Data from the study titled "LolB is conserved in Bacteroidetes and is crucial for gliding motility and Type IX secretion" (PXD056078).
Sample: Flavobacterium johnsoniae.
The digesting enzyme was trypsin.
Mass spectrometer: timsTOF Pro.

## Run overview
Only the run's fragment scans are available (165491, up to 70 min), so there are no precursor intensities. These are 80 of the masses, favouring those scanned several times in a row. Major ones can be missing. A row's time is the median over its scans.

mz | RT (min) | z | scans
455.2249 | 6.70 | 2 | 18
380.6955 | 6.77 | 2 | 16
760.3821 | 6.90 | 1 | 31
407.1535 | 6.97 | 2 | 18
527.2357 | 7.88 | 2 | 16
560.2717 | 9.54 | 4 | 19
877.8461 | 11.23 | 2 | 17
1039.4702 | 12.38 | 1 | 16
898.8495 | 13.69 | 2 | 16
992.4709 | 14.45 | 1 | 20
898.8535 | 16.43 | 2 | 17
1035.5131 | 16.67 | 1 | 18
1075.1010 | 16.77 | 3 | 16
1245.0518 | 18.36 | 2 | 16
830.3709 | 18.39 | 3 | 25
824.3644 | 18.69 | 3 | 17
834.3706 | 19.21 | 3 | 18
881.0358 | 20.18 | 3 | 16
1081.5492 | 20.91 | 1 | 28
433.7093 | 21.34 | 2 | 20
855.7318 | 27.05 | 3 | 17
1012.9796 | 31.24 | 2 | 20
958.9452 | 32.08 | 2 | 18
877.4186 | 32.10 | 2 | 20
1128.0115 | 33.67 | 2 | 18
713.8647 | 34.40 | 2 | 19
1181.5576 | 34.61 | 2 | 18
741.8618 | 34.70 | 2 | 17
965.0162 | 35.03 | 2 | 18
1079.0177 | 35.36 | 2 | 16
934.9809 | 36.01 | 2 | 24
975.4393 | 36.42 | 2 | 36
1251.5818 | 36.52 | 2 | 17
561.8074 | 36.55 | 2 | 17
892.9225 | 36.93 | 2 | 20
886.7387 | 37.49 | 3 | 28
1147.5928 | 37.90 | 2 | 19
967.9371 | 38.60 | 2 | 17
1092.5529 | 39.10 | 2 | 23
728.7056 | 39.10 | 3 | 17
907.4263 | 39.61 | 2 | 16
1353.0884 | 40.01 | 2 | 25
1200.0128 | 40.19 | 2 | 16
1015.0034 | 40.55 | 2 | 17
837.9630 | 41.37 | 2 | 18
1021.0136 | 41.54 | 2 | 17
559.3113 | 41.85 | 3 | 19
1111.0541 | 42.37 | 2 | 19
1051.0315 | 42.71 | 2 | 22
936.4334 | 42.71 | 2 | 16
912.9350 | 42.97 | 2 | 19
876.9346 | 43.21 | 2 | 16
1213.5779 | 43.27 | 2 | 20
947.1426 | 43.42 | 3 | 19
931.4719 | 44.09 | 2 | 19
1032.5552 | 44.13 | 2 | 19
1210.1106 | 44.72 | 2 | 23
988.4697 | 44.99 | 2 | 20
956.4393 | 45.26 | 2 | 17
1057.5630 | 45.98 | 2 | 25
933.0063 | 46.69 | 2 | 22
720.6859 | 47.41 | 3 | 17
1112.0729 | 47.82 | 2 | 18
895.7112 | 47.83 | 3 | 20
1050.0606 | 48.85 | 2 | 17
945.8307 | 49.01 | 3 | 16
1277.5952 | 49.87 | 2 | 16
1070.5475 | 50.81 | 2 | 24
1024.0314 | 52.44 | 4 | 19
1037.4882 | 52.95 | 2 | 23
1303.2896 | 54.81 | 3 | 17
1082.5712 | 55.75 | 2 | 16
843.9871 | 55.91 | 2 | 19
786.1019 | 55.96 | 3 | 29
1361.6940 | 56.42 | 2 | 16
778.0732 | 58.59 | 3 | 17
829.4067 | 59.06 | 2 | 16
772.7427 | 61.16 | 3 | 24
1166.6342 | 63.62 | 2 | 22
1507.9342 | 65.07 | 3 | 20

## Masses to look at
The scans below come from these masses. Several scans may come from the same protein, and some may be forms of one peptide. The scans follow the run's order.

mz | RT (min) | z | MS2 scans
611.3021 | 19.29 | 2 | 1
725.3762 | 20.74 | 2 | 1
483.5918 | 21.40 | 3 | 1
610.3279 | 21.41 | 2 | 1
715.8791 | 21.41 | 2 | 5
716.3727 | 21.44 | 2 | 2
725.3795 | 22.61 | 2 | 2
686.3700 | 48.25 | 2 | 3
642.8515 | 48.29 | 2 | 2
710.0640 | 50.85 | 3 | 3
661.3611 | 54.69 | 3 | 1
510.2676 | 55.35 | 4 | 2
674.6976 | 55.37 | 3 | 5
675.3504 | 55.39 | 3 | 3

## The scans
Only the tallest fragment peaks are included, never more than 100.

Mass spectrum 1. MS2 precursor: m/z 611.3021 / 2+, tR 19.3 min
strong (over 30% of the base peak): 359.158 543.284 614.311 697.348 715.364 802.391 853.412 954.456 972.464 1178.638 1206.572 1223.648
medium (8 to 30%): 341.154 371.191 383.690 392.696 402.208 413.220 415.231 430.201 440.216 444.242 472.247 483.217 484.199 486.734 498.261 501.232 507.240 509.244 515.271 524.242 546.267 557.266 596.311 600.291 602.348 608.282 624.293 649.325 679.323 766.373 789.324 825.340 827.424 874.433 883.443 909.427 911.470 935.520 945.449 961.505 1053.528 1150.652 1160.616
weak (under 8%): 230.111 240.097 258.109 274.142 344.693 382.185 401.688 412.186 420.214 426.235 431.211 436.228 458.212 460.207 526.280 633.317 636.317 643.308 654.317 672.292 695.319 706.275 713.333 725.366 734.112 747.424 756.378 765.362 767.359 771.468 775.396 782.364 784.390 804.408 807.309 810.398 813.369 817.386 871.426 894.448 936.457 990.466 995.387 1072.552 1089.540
Fragment assignments: 420.214 (y4), 507.240 (y5), 608.282 (y6), 679.323 (y7), 230.111 (b2), 359.158 (b3), 472.247 (b4), 543.284 (b5), 614.311 (b6), 715.364 (b7), 802.391 (b8), 990.466 (b10), 1089.540 (b11), 596.311 (b6-H2O), 697.348 (b7-H2O), 784.390 (b8-H2O), 871.426 (b9-H2O), 972.464 (b10-H2O), 444.242 (a4), 371.191 (internal QEI)
Proposed peptides:
1) TQEIAATSSTVN (99%)

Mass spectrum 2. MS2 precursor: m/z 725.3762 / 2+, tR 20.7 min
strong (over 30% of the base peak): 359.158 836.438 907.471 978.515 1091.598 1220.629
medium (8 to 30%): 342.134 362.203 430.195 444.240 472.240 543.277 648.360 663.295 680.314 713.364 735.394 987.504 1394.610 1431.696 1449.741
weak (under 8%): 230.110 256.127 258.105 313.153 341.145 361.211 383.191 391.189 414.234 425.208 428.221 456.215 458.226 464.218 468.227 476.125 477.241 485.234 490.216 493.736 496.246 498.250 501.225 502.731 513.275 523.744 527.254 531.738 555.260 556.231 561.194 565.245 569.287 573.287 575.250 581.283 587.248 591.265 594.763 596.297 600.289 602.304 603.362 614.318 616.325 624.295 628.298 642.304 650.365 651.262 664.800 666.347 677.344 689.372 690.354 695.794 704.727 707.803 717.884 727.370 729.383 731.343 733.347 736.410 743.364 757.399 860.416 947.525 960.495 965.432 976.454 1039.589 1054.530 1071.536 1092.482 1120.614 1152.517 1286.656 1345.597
Compared with scan 1, this peptide measures about 228.15 Da heavier. Shared peaks include scan 1's b2, b3, b4, b5 and b6. Shifted by that mass: scan 1's y4 to 648.360 (y6 here), y5 to 735.394 (y7 here), y6 to 836.438 (y8 here), y7 to 907.471 (y9 here).
Fragment assignments: 361.211 (y3), 648.360 (y6), 735.394 (y7), 836.438 (y8), 907.471 (y9), 978.515 (y10), 1091.598 (y11), 1220.629 (y12), 230.110 (b2), 359.158 (b3), 472.240 (b4), 543.277 (b5), 614.318 (b6), 960.495 (y10-H2O), 602.304 (y12-NH3^2), 666.347 (y13-NH3^2), 341.145 (b3-H2O), 342.134 (b3-NH3), 596.297 (b6-H2O), 1071.536 (b11-H2O), 1449.741 (prec)
Proposed peptides:
1) TQEIAATSSTVN[+0.9840]VK (95%)

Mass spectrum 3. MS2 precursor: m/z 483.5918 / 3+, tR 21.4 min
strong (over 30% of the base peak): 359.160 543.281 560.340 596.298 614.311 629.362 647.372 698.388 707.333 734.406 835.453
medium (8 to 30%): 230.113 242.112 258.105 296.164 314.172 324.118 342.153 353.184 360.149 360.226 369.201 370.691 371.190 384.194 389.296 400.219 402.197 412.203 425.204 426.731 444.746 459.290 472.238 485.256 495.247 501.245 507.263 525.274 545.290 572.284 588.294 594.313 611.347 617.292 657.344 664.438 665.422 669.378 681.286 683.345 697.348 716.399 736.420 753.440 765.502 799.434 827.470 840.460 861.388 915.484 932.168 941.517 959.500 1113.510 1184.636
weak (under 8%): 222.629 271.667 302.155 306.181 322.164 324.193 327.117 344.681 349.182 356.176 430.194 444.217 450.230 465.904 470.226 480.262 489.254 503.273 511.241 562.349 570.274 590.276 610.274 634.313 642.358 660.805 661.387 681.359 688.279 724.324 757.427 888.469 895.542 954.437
Compared with scan 2, the neutral mass is about 0.98 Da lighter. The peaks in common include that scan's b2, b3, b4, b5 and b6. Shifted by that mass: scan 2's y3 to 360.226, y6 to 647.372, y7 to 734.406, y8 to 835.453.
Fragment assignments: 360.226 (y3), 459.290 (y4), 560.340 (y5), 647.372 (y6), 324.193 (y6^2), 734.406 (y7), 835.453 (y8), 230.113 (b2), 359.160 (b3), 472.238 (b4), 543.281 (b5), 614.311 (b6), 271.667 (y5-H2O^2), 629.362 (y6-H2O), 716.399 (y7-H2O), 888.469 (y9-H2O), 444.746 (y9-H2O^2), 959.500 (y10-H2O), 480.262 (y10-H2O^2), 525.274 (b5-H2O), 596.298 (b6-H2O), 697.348 (b7-H2O), 314.172 (internal EIA), 353.184 (internal QEI-H2O), 371.190 (internal QEI), 402.197 (internal STVN)
Proposed peptides:
1) TQEIAATSSTVNVK (99%)

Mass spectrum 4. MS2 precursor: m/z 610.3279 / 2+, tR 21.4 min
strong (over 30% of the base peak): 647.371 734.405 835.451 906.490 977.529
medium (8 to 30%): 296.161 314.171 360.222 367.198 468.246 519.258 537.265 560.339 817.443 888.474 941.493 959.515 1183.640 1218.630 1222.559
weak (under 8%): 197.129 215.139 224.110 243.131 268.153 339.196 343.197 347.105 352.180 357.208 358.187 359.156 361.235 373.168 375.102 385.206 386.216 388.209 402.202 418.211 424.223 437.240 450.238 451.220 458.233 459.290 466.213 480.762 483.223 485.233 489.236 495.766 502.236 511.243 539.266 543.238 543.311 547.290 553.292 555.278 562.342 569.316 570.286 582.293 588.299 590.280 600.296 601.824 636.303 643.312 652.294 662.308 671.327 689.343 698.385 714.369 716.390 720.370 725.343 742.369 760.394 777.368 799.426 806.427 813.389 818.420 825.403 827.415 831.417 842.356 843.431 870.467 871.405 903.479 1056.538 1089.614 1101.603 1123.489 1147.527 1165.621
Compared with scan 3, this peptide measures about 229.11 Da lighter. The peaks in common include scan 3's y3, y4, y5, y6, y7 and y8. Moved by the same mass: scan 3's b4 to 243.131 (b2 here), b5 to 314.171 (b3 here), b6 to 385.206 (b4 here).
Fragment assignments: 360.222 (y3), 459.290 (y4), 560.339 (y5), 647.371 (y6), 734.405 (y7), 835.451 (y8), 906.490 (y9), 977.529 (y10), 243.131 (b2), 314.171 (b3), 385.206 (b4), 343.197 (y3-NH3), 543.311 (y5-NH3), 716.390 (y7-H2O), 817.443 (y8-H2O), 818.420 (y8-NH3), 888.474 (y9-H2O), 959.515 (y10-H2O), 480.762 (y10-NH3^2), 296.161 (b3-H2O), 367.198 (b4-H2O), 468.246 (b5-H2O), 555.278 (b6-H2O), 1056.538 (b11-NH3), 215.139 (a2), 601.824 (prec-NH3^2)
Proposed peptides:
1) EIAATSSTVNVK (99%)

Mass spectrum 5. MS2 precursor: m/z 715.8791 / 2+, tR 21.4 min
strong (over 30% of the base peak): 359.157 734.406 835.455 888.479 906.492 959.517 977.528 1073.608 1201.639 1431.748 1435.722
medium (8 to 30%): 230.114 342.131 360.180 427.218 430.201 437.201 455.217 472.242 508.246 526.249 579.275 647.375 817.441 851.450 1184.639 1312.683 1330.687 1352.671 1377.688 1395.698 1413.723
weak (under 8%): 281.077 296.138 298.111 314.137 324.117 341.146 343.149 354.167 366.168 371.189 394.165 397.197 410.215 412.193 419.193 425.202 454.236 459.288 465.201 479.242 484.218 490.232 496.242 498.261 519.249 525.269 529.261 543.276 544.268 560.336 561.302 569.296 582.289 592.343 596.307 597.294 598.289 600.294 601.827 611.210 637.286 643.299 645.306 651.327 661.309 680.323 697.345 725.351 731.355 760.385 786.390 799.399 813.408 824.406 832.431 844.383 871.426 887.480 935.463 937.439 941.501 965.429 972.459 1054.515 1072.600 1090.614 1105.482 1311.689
Relative to scan 3, the neutral mass is about 18.01 Da lighter. Recurring here: scan 3's b2, b3, b4, b5, y4, y5, y6 and y7. Moved by the same mass: scan 3's y8 to 817.441.
Fragment assignments: 459.288 (y4), 560.336 (y5), 647.375 (y6), 734.406 (y7), 817.441 (y8), 888.479 (y9), 959.517 (y10), 1072.600 (y11), 1201.639 (y12), 230.114 (b2), 359.157 (b3), 472.242 (b4), 543.276 (b5), 697.345 (b7), 871.426 (b9), 972.459 (b10), 941.501 (y10-H2O), 1311.689 (y13-H2O), 1312.683 (y13-NH3), 341.146 (b3-H2O), 342.131 (b3-NH3), 454.236 (b4-H2O), 455.217 (b4-NH3), 525.269 (b5-H2O), 526.249 (b5-NH3), 596.307 (b6-H2O), 597.294 (b6-NH3), 680.323 (b7-NH3), 1054.515 (b11-NH3)
Proposed peptides:
1) TQEIAAT[-18.0106]SSTVNVK (60%)

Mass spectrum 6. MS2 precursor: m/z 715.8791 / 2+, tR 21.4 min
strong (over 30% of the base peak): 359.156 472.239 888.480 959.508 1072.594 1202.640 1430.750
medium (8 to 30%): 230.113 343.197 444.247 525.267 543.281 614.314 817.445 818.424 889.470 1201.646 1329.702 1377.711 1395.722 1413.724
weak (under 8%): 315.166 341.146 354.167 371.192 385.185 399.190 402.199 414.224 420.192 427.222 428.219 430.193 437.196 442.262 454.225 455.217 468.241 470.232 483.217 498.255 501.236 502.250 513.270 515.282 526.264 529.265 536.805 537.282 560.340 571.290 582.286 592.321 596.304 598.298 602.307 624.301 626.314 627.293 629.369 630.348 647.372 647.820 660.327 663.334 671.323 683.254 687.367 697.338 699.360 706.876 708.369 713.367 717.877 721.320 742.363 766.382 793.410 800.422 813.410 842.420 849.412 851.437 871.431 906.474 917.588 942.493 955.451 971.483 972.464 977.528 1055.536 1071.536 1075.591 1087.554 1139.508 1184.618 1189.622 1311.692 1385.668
Fragment assignments: 560.340 (y5), 647.372 (y6), 817.445 (y8), 888.480 (y9), 959.508 (y10), 1072.594 (y11), 536.805 (y11^2), 1201.646 (y12), 1329.702 (y13), 230.113 (b2), 359.156 (b3), 472.239 (b4), 543.281 (b5), 614.314 (b6), 972.464 (b10), 1071.536 (b11), 343.197 (y3-NH3), 442.262 (y4-NH3), 629.369 (y6-H2O), 630.348 (y6-NH3), 699.360 (y7-NH3), 800.422 (y8-NH3), 942.493 (y10-NH3), 1184.618 (y12-NH3), 592.321 (y12-H2O^2), 1311.692 (y13-H2O), 341.146 (b3-H2O), 454.225 (b4-H2O), 455.217 (b4-NH3), 525.267 (b5-H2O), 596.304 (b6-H2O), 766.382 (b8-H2O), 955.451 (b10-NH3), 444.247 (a4), 515.282 (a5), 706.876 (prec-H2O^2), 1430.750 (prec), 315.166 (internal TVN), 371.192 (internal QEI), 402.199 (internal STVN), 1202.640 (y12 M+1)
Proposed peptides:
1) TQEIAATS[-18.0106]STVNVK (45%)
2) TQEIAAT[-18.0106]SSTVNVK (40%)

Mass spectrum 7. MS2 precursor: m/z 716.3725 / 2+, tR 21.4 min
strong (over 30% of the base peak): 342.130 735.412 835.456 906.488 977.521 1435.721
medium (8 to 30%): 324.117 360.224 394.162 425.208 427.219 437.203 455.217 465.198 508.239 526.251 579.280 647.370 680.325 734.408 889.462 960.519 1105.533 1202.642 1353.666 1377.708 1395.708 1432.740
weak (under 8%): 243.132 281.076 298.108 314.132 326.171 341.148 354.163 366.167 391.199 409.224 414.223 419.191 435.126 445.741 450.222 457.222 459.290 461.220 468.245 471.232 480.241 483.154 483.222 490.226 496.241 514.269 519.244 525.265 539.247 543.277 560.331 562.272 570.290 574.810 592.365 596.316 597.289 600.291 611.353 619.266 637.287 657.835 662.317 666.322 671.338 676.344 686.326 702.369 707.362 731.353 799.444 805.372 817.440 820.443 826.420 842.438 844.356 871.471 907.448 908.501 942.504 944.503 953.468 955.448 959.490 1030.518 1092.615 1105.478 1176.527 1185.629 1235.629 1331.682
Compared with scan 3, this peptide measures about 17.02 Da lighter. Shared peaks include that scan's y3, y4, y5, y6, y7 and y8. Shifted by that mass: scan 3's b3 to 342.130, b4 to 455.217, b5 to 526.251, b6 to 597.289.
Fragment assignments: 360.224 (y3), 459.290 (y4), 560.331 (y5), 647.370 (y6), 734.408 (y7), 835.456 (y8), 906.488 (y9), 977.521 (y10), 342.130 (b3), 455.217 (b4), 526.251 (b5), 597.289 (b6), 817.440 (y8-H2O), 409.224 (y8-H2O^2), 889.462 (y9-NH3), 1202.642 (y12-NH3), 324.117 (b3-H2O), 437.203 (b4-H2O), 508.239 (b5-H2O), 579.280 (b6-H2O), 680.325 (b7-H2O), 955.448 (b10-H2O), 314.132 (a3), 427.219 (a4), 707.362 (prec-H2O^2), 243.132 (internal EI), 354.163 (internal Q[-17.0265]EI)
Proposed peptides:
1) TQ[-17.0265]EIAATSSTVNVK (60%)

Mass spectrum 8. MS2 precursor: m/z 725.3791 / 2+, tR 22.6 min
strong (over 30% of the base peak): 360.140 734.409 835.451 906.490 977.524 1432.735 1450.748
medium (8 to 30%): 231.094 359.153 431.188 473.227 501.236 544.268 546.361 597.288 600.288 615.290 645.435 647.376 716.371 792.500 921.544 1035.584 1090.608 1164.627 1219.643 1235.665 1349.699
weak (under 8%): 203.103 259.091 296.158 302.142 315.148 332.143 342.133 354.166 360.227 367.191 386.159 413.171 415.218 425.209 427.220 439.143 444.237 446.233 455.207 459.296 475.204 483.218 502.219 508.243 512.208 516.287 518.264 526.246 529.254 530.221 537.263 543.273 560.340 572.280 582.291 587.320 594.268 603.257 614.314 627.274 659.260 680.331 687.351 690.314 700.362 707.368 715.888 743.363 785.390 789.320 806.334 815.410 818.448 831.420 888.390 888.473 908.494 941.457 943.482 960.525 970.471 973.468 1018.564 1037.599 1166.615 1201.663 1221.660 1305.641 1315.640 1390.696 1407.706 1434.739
Relative to scan 3, the neutral mass is about 0.99 Da heavier. Shared peaks include that scan's y3, y4, y5, y6, y7 and y8. Shifted by that mass: that scan's b3 to 360.140, b4 to 473.227, b5 to 544.268, b6 to 615.290.
Fragment assignments: 360.227 (y3), 459.296 (y4), 560.340 (y5), 647.376 (y6), 734.409 (y7), 835.451 (y8), 906.490 (y9), 977.524 (y10), 1090.608 (y11), 1219.643 (y12), 231.094 (b2), 360.140 (b3), 473.227 (b4), 544.268 (b5), 615.290 (b6), 888.473 (y9-H2O), 1201.663 (y12-H2O), 342.133 (b3-H2O), 455.207 (b4-H2O), 526.246 (b5-H2O), 597.288 (b6-H2O), 203.103 (a2), 332.143 (a3), 716.371 (prec-H2O^2), 259.091 (internal Q[+0.9840]E)
Proposed peptides:
1) TQ[+0.9840]EIAATSSTVNVK (98%)

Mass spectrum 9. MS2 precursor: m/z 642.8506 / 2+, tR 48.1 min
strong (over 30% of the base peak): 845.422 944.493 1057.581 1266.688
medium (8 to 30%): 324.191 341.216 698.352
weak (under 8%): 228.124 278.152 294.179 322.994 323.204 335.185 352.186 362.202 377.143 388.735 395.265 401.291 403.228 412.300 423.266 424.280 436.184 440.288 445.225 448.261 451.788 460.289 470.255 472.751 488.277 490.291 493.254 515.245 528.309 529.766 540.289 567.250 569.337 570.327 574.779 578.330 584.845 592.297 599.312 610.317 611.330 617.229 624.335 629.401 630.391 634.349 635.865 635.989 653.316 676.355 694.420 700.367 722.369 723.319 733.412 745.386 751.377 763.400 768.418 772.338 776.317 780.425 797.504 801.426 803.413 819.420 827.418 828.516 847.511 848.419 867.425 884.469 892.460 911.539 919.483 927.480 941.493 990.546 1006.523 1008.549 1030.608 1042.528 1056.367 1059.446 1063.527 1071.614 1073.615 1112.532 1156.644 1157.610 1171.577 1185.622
Fragment assignments: 278.152 (y2), 448.261 (y4), 611.330 (y5), 698.352 (y6), 845.422 (y7), 944.493 (y8), 472.751 (y8^2), 1057.581 (y9), 1156.644 (y10), 341.216 (b3), 440.288 (b4), 827.418 (y7-H2O), 927.480 (y8-NH3), 323.204 (b3-H2O), 324.191 (b3-NH3), 423.266 (b4-NH3), 569.337 (b5-H2O), 570.327 (b5-NH3), 990.546 (b9-NH3), 634.349 (prec-NH3^2)
Proposed peptides:
1) QVLVFSYIGMK (99%)

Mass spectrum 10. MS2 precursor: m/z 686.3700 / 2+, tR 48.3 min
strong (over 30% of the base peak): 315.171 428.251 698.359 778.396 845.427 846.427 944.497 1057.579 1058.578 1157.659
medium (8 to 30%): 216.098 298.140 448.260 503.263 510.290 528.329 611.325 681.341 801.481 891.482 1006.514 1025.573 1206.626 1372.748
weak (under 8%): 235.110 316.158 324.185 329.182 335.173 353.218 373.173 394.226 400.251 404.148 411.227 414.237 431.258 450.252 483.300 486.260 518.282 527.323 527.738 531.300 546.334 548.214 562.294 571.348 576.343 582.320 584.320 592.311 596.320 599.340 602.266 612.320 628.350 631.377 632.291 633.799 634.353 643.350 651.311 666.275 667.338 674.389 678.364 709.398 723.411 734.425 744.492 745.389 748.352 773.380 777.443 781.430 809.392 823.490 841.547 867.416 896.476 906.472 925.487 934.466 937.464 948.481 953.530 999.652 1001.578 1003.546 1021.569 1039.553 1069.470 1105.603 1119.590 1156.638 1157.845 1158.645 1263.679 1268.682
Relative to scan 9, this peptide measures about 87.04 Da heavier. Recurring here: scan 9's y4, y5, y6, y7, y8, y9 and y10. Moved by the same mass: that scan's b3 to 428.251 (b4 here), b4 to 527.323 (b5 here).
Fragment assignments: 335.173 (y3), 448.260 (y4), 611.325 (y5), 698.359 (y6), 845.427 (y7), 944.497 (y8), 1057.579 (y9), 1156.638 (y10), 216.098 (b2), 315.171 (b3), 428.251 (b4), 527.323 (b5), 674.389 (b6), 681.341 (y6-NH3), 1039.553 (y9-H2O), 634.353 (y11-NH3^2), 298.140 (b3-NH3), 411.227 (b4-NH3), 510.290 (b5-NH3), 906.472 (b8-H2O)
Proposed peptides:
1) SQVLVFSYIGMK (99%)

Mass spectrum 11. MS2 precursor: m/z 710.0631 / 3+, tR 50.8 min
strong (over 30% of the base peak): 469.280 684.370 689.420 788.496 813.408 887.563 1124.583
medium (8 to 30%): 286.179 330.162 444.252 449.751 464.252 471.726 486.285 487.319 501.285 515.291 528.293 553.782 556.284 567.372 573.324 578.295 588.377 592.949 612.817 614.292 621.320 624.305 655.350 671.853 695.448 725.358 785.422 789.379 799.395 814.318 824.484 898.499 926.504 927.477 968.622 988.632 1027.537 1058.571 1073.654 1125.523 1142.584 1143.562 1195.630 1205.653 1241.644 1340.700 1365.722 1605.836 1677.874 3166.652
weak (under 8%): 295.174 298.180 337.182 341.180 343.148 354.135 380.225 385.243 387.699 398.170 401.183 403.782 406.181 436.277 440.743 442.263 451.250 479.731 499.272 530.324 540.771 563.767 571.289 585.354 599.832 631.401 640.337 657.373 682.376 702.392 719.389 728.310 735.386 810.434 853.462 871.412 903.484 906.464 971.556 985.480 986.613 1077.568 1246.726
Fragment assignments: 487.319 (y5), 588.377 (y6), 689.420 (y7), 788.496 (y8), 887.563 (y9), 986.613 (y10), 1073.654 (y11), 684.370 (b7), 813.408 (b8), 926.504 (b9), 1142.584 (b11), 1241.644 (b12), 621.320 (b12^2), 1340.700 (b13), 286.179 (y3-NH3), 968.622 (y10-H2O), 1125.523 (b11-NH3), 612.817 (b12-NH3^2), 785.422 (a8), 898.499 (a9), 385.243 (internal SVVV)
Proposed peptides:
1) KLAGDAQELESVVVTTALGVK (99%)

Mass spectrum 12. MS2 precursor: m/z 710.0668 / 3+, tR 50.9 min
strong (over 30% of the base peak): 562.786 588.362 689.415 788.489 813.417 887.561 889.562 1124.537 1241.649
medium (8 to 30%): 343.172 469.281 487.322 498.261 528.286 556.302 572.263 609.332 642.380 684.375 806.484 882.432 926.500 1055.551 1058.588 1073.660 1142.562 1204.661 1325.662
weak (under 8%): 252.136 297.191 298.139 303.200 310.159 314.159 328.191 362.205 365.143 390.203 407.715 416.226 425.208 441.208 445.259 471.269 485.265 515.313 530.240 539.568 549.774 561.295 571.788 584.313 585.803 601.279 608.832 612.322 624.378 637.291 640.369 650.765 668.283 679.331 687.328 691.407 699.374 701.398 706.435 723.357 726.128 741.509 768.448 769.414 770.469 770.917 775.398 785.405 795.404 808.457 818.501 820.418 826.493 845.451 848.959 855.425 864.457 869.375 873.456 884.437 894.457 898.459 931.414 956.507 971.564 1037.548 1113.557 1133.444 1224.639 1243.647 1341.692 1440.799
Same precursor as scan 11 and at about the same time. Recurring here: scan 11's b9, b11, b12, y5, y7, y8, y9 and y11.
Fragment assignments: 303.200 (y3), 487.322 (y5), 588.362 (y6), 689.415 (y7), 788.489 (y8), 887.561 (y9), 1073.660 (y11), 485.265 (b5), 556.302 (b6), 684.375 (b7), 813.417 (b8), 926.500 (b9), 1055.551 (b10), 1142.562 (b11), 571.788 (b11^2), 1241.649 (b12), 770.917 (b15^2), 770.469 (y8-H2O), 795.404 (b8-H2O), 1124.537 (b11-H2O), 562.786 (b11-H2O^2), 612.322 (b12-H2O^2)
Proposed peptides:
1) KLAGDAQELESVVVTTALGVK (99%)

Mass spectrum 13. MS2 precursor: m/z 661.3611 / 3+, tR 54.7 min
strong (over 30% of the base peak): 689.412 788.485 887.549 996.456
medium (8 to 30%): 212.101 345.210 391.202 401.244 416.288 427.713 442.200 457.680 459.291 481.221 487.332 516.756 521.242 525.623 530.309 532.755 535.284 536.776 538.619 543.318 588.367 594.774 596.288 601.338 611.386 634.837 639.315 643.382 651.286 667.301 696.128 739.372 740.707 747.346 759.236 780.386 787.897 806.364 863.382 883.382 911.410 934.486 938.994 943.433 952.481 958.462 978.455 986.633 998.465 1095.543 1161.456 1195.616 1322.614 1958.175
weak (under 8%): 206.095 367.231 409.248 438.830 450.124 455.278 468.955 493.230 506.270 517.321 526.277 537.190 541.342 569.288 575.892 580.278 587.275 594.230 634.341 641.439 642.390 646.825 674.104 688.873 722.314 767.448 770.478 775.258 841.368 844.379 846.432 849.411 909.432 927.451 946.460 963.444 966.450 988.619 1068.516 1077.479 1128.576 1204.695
Against scan 11, this peptide measures about 146.11 Da lighter. The peaks in common include that scan's y6, y7, y8, y9 and y10. Moved by the same mass: that scan's b8 to 667.301 (b7 here), b9 to 780.386 (b8 here), b11 to 996.456 (b10 here), b12 to 1095.543 (b11 here).
Fragment assignments: 416.288 (y4), 487.332 (y5), 588.367 (y6), 689.412 (y7), 345.210 (y7^2), 788.485 (y8), 887.549 (y9), 986.633 (y10), 667.301 (b7), 780.386 (b8), 909.432 (b9), 996.456 (b10), 1095.543 (b11), 770.478 (y8-H2O), 521.242 (b6-NH3), 978.455 (b10-H2O)
Proposed peptides:
1) LAGD[-18.0106]AQELESVVVTTALGVK (55%)
2) LAGDAQE[-18.0106]LESVVVTTALGVK (25%)

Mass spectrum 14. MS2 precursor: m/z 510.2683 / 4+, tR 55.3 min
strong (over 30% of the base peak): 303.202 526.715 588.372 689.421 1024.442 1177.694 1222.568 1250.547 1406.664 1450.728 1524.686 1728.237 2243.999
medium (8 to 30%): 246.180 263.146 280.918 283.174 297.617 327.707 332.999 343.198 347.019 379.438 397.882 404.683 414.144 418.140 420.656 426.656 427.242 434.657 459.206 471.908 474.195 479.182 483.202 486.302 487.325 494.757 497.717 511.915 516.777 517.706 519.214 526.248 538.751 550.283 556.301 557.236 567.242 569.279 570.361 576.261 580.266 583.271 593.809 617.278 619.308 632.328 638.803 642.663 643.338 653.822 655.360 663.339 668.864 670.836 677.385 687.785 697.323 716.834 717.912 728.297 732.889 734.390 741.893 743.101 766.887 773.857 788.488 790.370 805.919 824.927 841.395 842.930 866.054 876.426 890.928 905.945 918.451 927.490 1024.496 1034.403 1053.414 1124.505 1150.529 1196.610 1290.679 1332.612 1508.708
Fragment assignments: 246.180 (y2), 303.202 (y3), 487.325 (y5), 588.372 (y6), 689.421 (y7), 788.488 (y8), 677.385 (y13^2), 741.893 (y14^2), 805.919 (y15^2), 1250.547 (b12), 570.361 (y6-H2O), 668.864 (y13-NH3^2), 732.889 (y14-H2O^2), 918.451 (y18-H2O^2), 1034.403 (b10-H2O), 1332.612 (b13-NH3), 1222.568 (a12), 343.198 (internal TALG)
Proposed peptides:
1) LAGDAQELESVVVTTALGVK plus a potassium ion in place of a proton (+37.956 Da), site not determined (40%)

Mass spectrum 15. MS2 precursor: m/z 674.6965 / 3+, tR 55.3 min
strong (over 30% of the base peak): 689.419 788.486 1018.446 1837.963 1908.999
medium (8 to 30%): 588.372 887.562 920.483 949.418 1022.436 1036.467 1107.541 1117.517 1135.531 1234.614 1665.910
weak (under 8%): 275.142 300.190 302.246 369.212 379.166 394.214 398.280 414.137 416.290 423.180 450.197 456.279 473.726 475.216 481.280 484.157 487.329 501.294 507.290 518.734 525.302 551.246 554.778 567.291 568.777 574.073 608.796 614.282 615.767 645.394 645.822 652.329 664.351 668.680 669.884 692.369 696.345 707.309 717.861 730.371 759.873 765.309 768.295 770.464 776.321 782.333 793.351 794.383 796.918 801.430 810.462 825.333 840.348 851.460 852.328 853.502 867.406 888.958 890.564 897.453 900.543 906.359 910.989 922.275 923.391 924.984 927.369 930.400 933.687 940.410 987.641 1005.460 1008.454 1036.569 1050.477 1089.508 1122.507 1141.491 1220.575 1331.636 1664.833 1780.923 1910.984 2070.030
Against scan 11, this peptide measures about 106.10 Da lighter. Shared peaks include that scan's y5, y6, y7, y8 and y9. Shifted by that mass: that scan's b8 to 707.309 (b7 here), b11 to 1036.467 (b10 here), b12 to 1135.531 (b11 here), b13 to 1234.614 (b12 here).
Fragment assignments: 416.290 (y4), 487.329 (y5), 588.372 (y6), 689.419 (y7), 788.486 (y8), 887.562 (y9), 1780.923 (y17), 1837.963 (y18), 1908.999 (y19), 379.166 (b4), 450.197 (b5), 707.309 (b7), 949.418 (b9), 1036.467 (b10), 1135.531 (b11), 1234.614 (b12), 398.280 (y4-H2O), 770.464 (y8-H2O), 910.989 (y18-NH3^2), 1018.446 (b10-H2O), 1117.517 (b11-H2O), 1107.541 (a11), 668.680 (prec-H2O^3)
Proposed peptides:
1) LAGDAQELESVVVTTALGVK, carrying a sodium ion in place of a proton (+21.982 Da) at an undetermined site (90%)

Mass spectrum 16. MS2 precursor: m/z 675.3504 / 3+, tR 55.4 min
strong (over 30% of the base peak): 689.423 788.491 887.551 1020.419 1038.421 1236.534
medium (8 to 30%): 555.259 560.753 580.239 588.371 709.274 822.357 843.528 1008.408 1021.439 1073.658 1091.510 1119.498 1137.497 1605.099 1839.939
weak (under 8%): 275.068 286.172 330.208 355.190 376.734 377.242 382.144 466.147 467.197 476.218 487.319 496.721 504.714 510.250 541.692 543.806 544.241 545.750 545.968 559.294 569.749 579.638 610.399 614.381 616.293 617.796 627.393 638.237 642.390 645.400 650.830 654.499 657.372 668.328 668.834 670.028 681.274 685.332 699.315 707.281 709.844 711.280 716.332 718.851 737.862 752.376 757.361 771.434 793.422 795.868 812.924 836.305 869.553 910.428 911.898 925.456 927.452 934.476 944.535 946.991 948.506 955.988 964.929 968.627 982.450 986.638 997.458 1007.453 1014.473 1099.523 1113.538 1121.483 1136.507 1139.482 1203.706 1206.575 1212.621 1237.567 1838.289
Relative to scan 15, this peptide measures about 1.96 Da heavier. Shared peaks include that scan's y5, y6, y7, y8 and y9. Moved by the same mass: that scan's b7 to 709.274, b10 to 1038.421, b11 to 1137.497, y18 to 1839.939.
Fragment assignments: 487.319 (y5), 588.371 (y6), 689.423 (y7), 788.491 (y8), 887.551 (y9), 986.638 (y10), 1073.658 (y11), 1839.939 (y18), 955.988 (y19^2), 580.239 (b6), 709.274 (b7), 822.357 (b8), 1038.421 (b10), 1137.497 (b11), 286.172 (y3-NH3), 869.553 (y9-H2O), 968.627 (y10-H2O), 946.991 (y19-H2O^2), 1020.419 (b10-H2O), 1119.498 (b11-H2O)
Proposed peptides:
1) LAGDAQELESVVVTTALGVK plus an aluminium ion in place of three protons (+23.958 Da), site not determined (90%)

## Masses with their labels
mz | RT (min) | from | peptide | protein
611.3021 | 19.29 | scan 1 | TQEIAATSSTVN | SusC-like TonB-dependent receptor (A5FMY7)
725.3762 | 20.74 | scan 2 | TQEIAATSSTVN[+0.9840]VK | SusC-like TonB-dependent receptor (A5FMY7)
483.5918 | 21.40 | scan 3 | TQEIAATSSTVNVK | SusC-like TonB-dependent receptor (A5FMY7)
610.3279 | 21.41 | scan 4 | EIAATSSTVNVK | SusC-like TonB-dependent receptor (A5FMY7)
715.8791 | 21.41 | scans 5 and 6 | TQEIAAT[-18.0106]SSTVNVK (uncertain) | SusC-like TonB-dependent receptor (A5FMY7), if the peptide is right
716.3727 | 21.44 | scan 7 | TQ[-17.0265]EIAATSSTVNVK (uncertain) | SusC-like TonB-dependent receptor (A5FMY7), if the peptide is right
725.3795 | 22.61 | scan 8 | TQ[+0.9840]EIAATSSTVNVK | SusC-like TonB-dependent receptor (A5FMY7)
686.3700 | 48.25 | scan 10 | SQVLVFSYIGMK | SusC-like TonB-dependent receptor (A5FMY7)
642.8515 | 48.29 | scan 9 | QVLVFSYIGMK | SusC-like TonB-dependent receptor (A5FMY7)
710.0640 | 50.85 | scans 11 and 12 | KLAGDAQELESVVVTTALGVK | SusC-like TonB-dependent receptor (A5FMY7)
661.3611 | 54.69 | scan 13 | LAGD[-18.0106]AQELESVVVTTALGVK (uncertain) | SusC-like TonB-dependent receptor (A5FMY7), if the peptide is right
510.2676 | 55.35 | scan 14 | LAGDAQELESVVVTTALGVK with a potassium ion in place of a proton (+37.956 Da); the site is not settled (only a guess) | SusC-like TonB-dependent receptor (A5FMY7), if the peptide is right
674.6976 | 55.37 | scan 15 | LAGDAQELESVVVTTALGVK, carrying a sodium ion in place of a proton (+21.982 Da) at an undetermined site | SusC-like TonB-dependent receptor (A5FMY7)
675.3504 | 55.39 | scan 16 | LAGDAQELESVVVTTALGVK + an aluminium ion in place of three protons (+23.958 Da) (site open) | SusC-like TonB-dependent receptor (A5FMY7)

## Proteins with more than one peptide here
- Scans 1, 2, 3, 4, 6, 8, 9, 10, 11, 12, 15 and 16: 7 peptides of SusC-like TonB-dependent receptor (Fjoh_0403, A5FMY7). These scans cover residues 68-113 of its 1083 residues. Scans 5, 7, 13 and 14 may belong here too.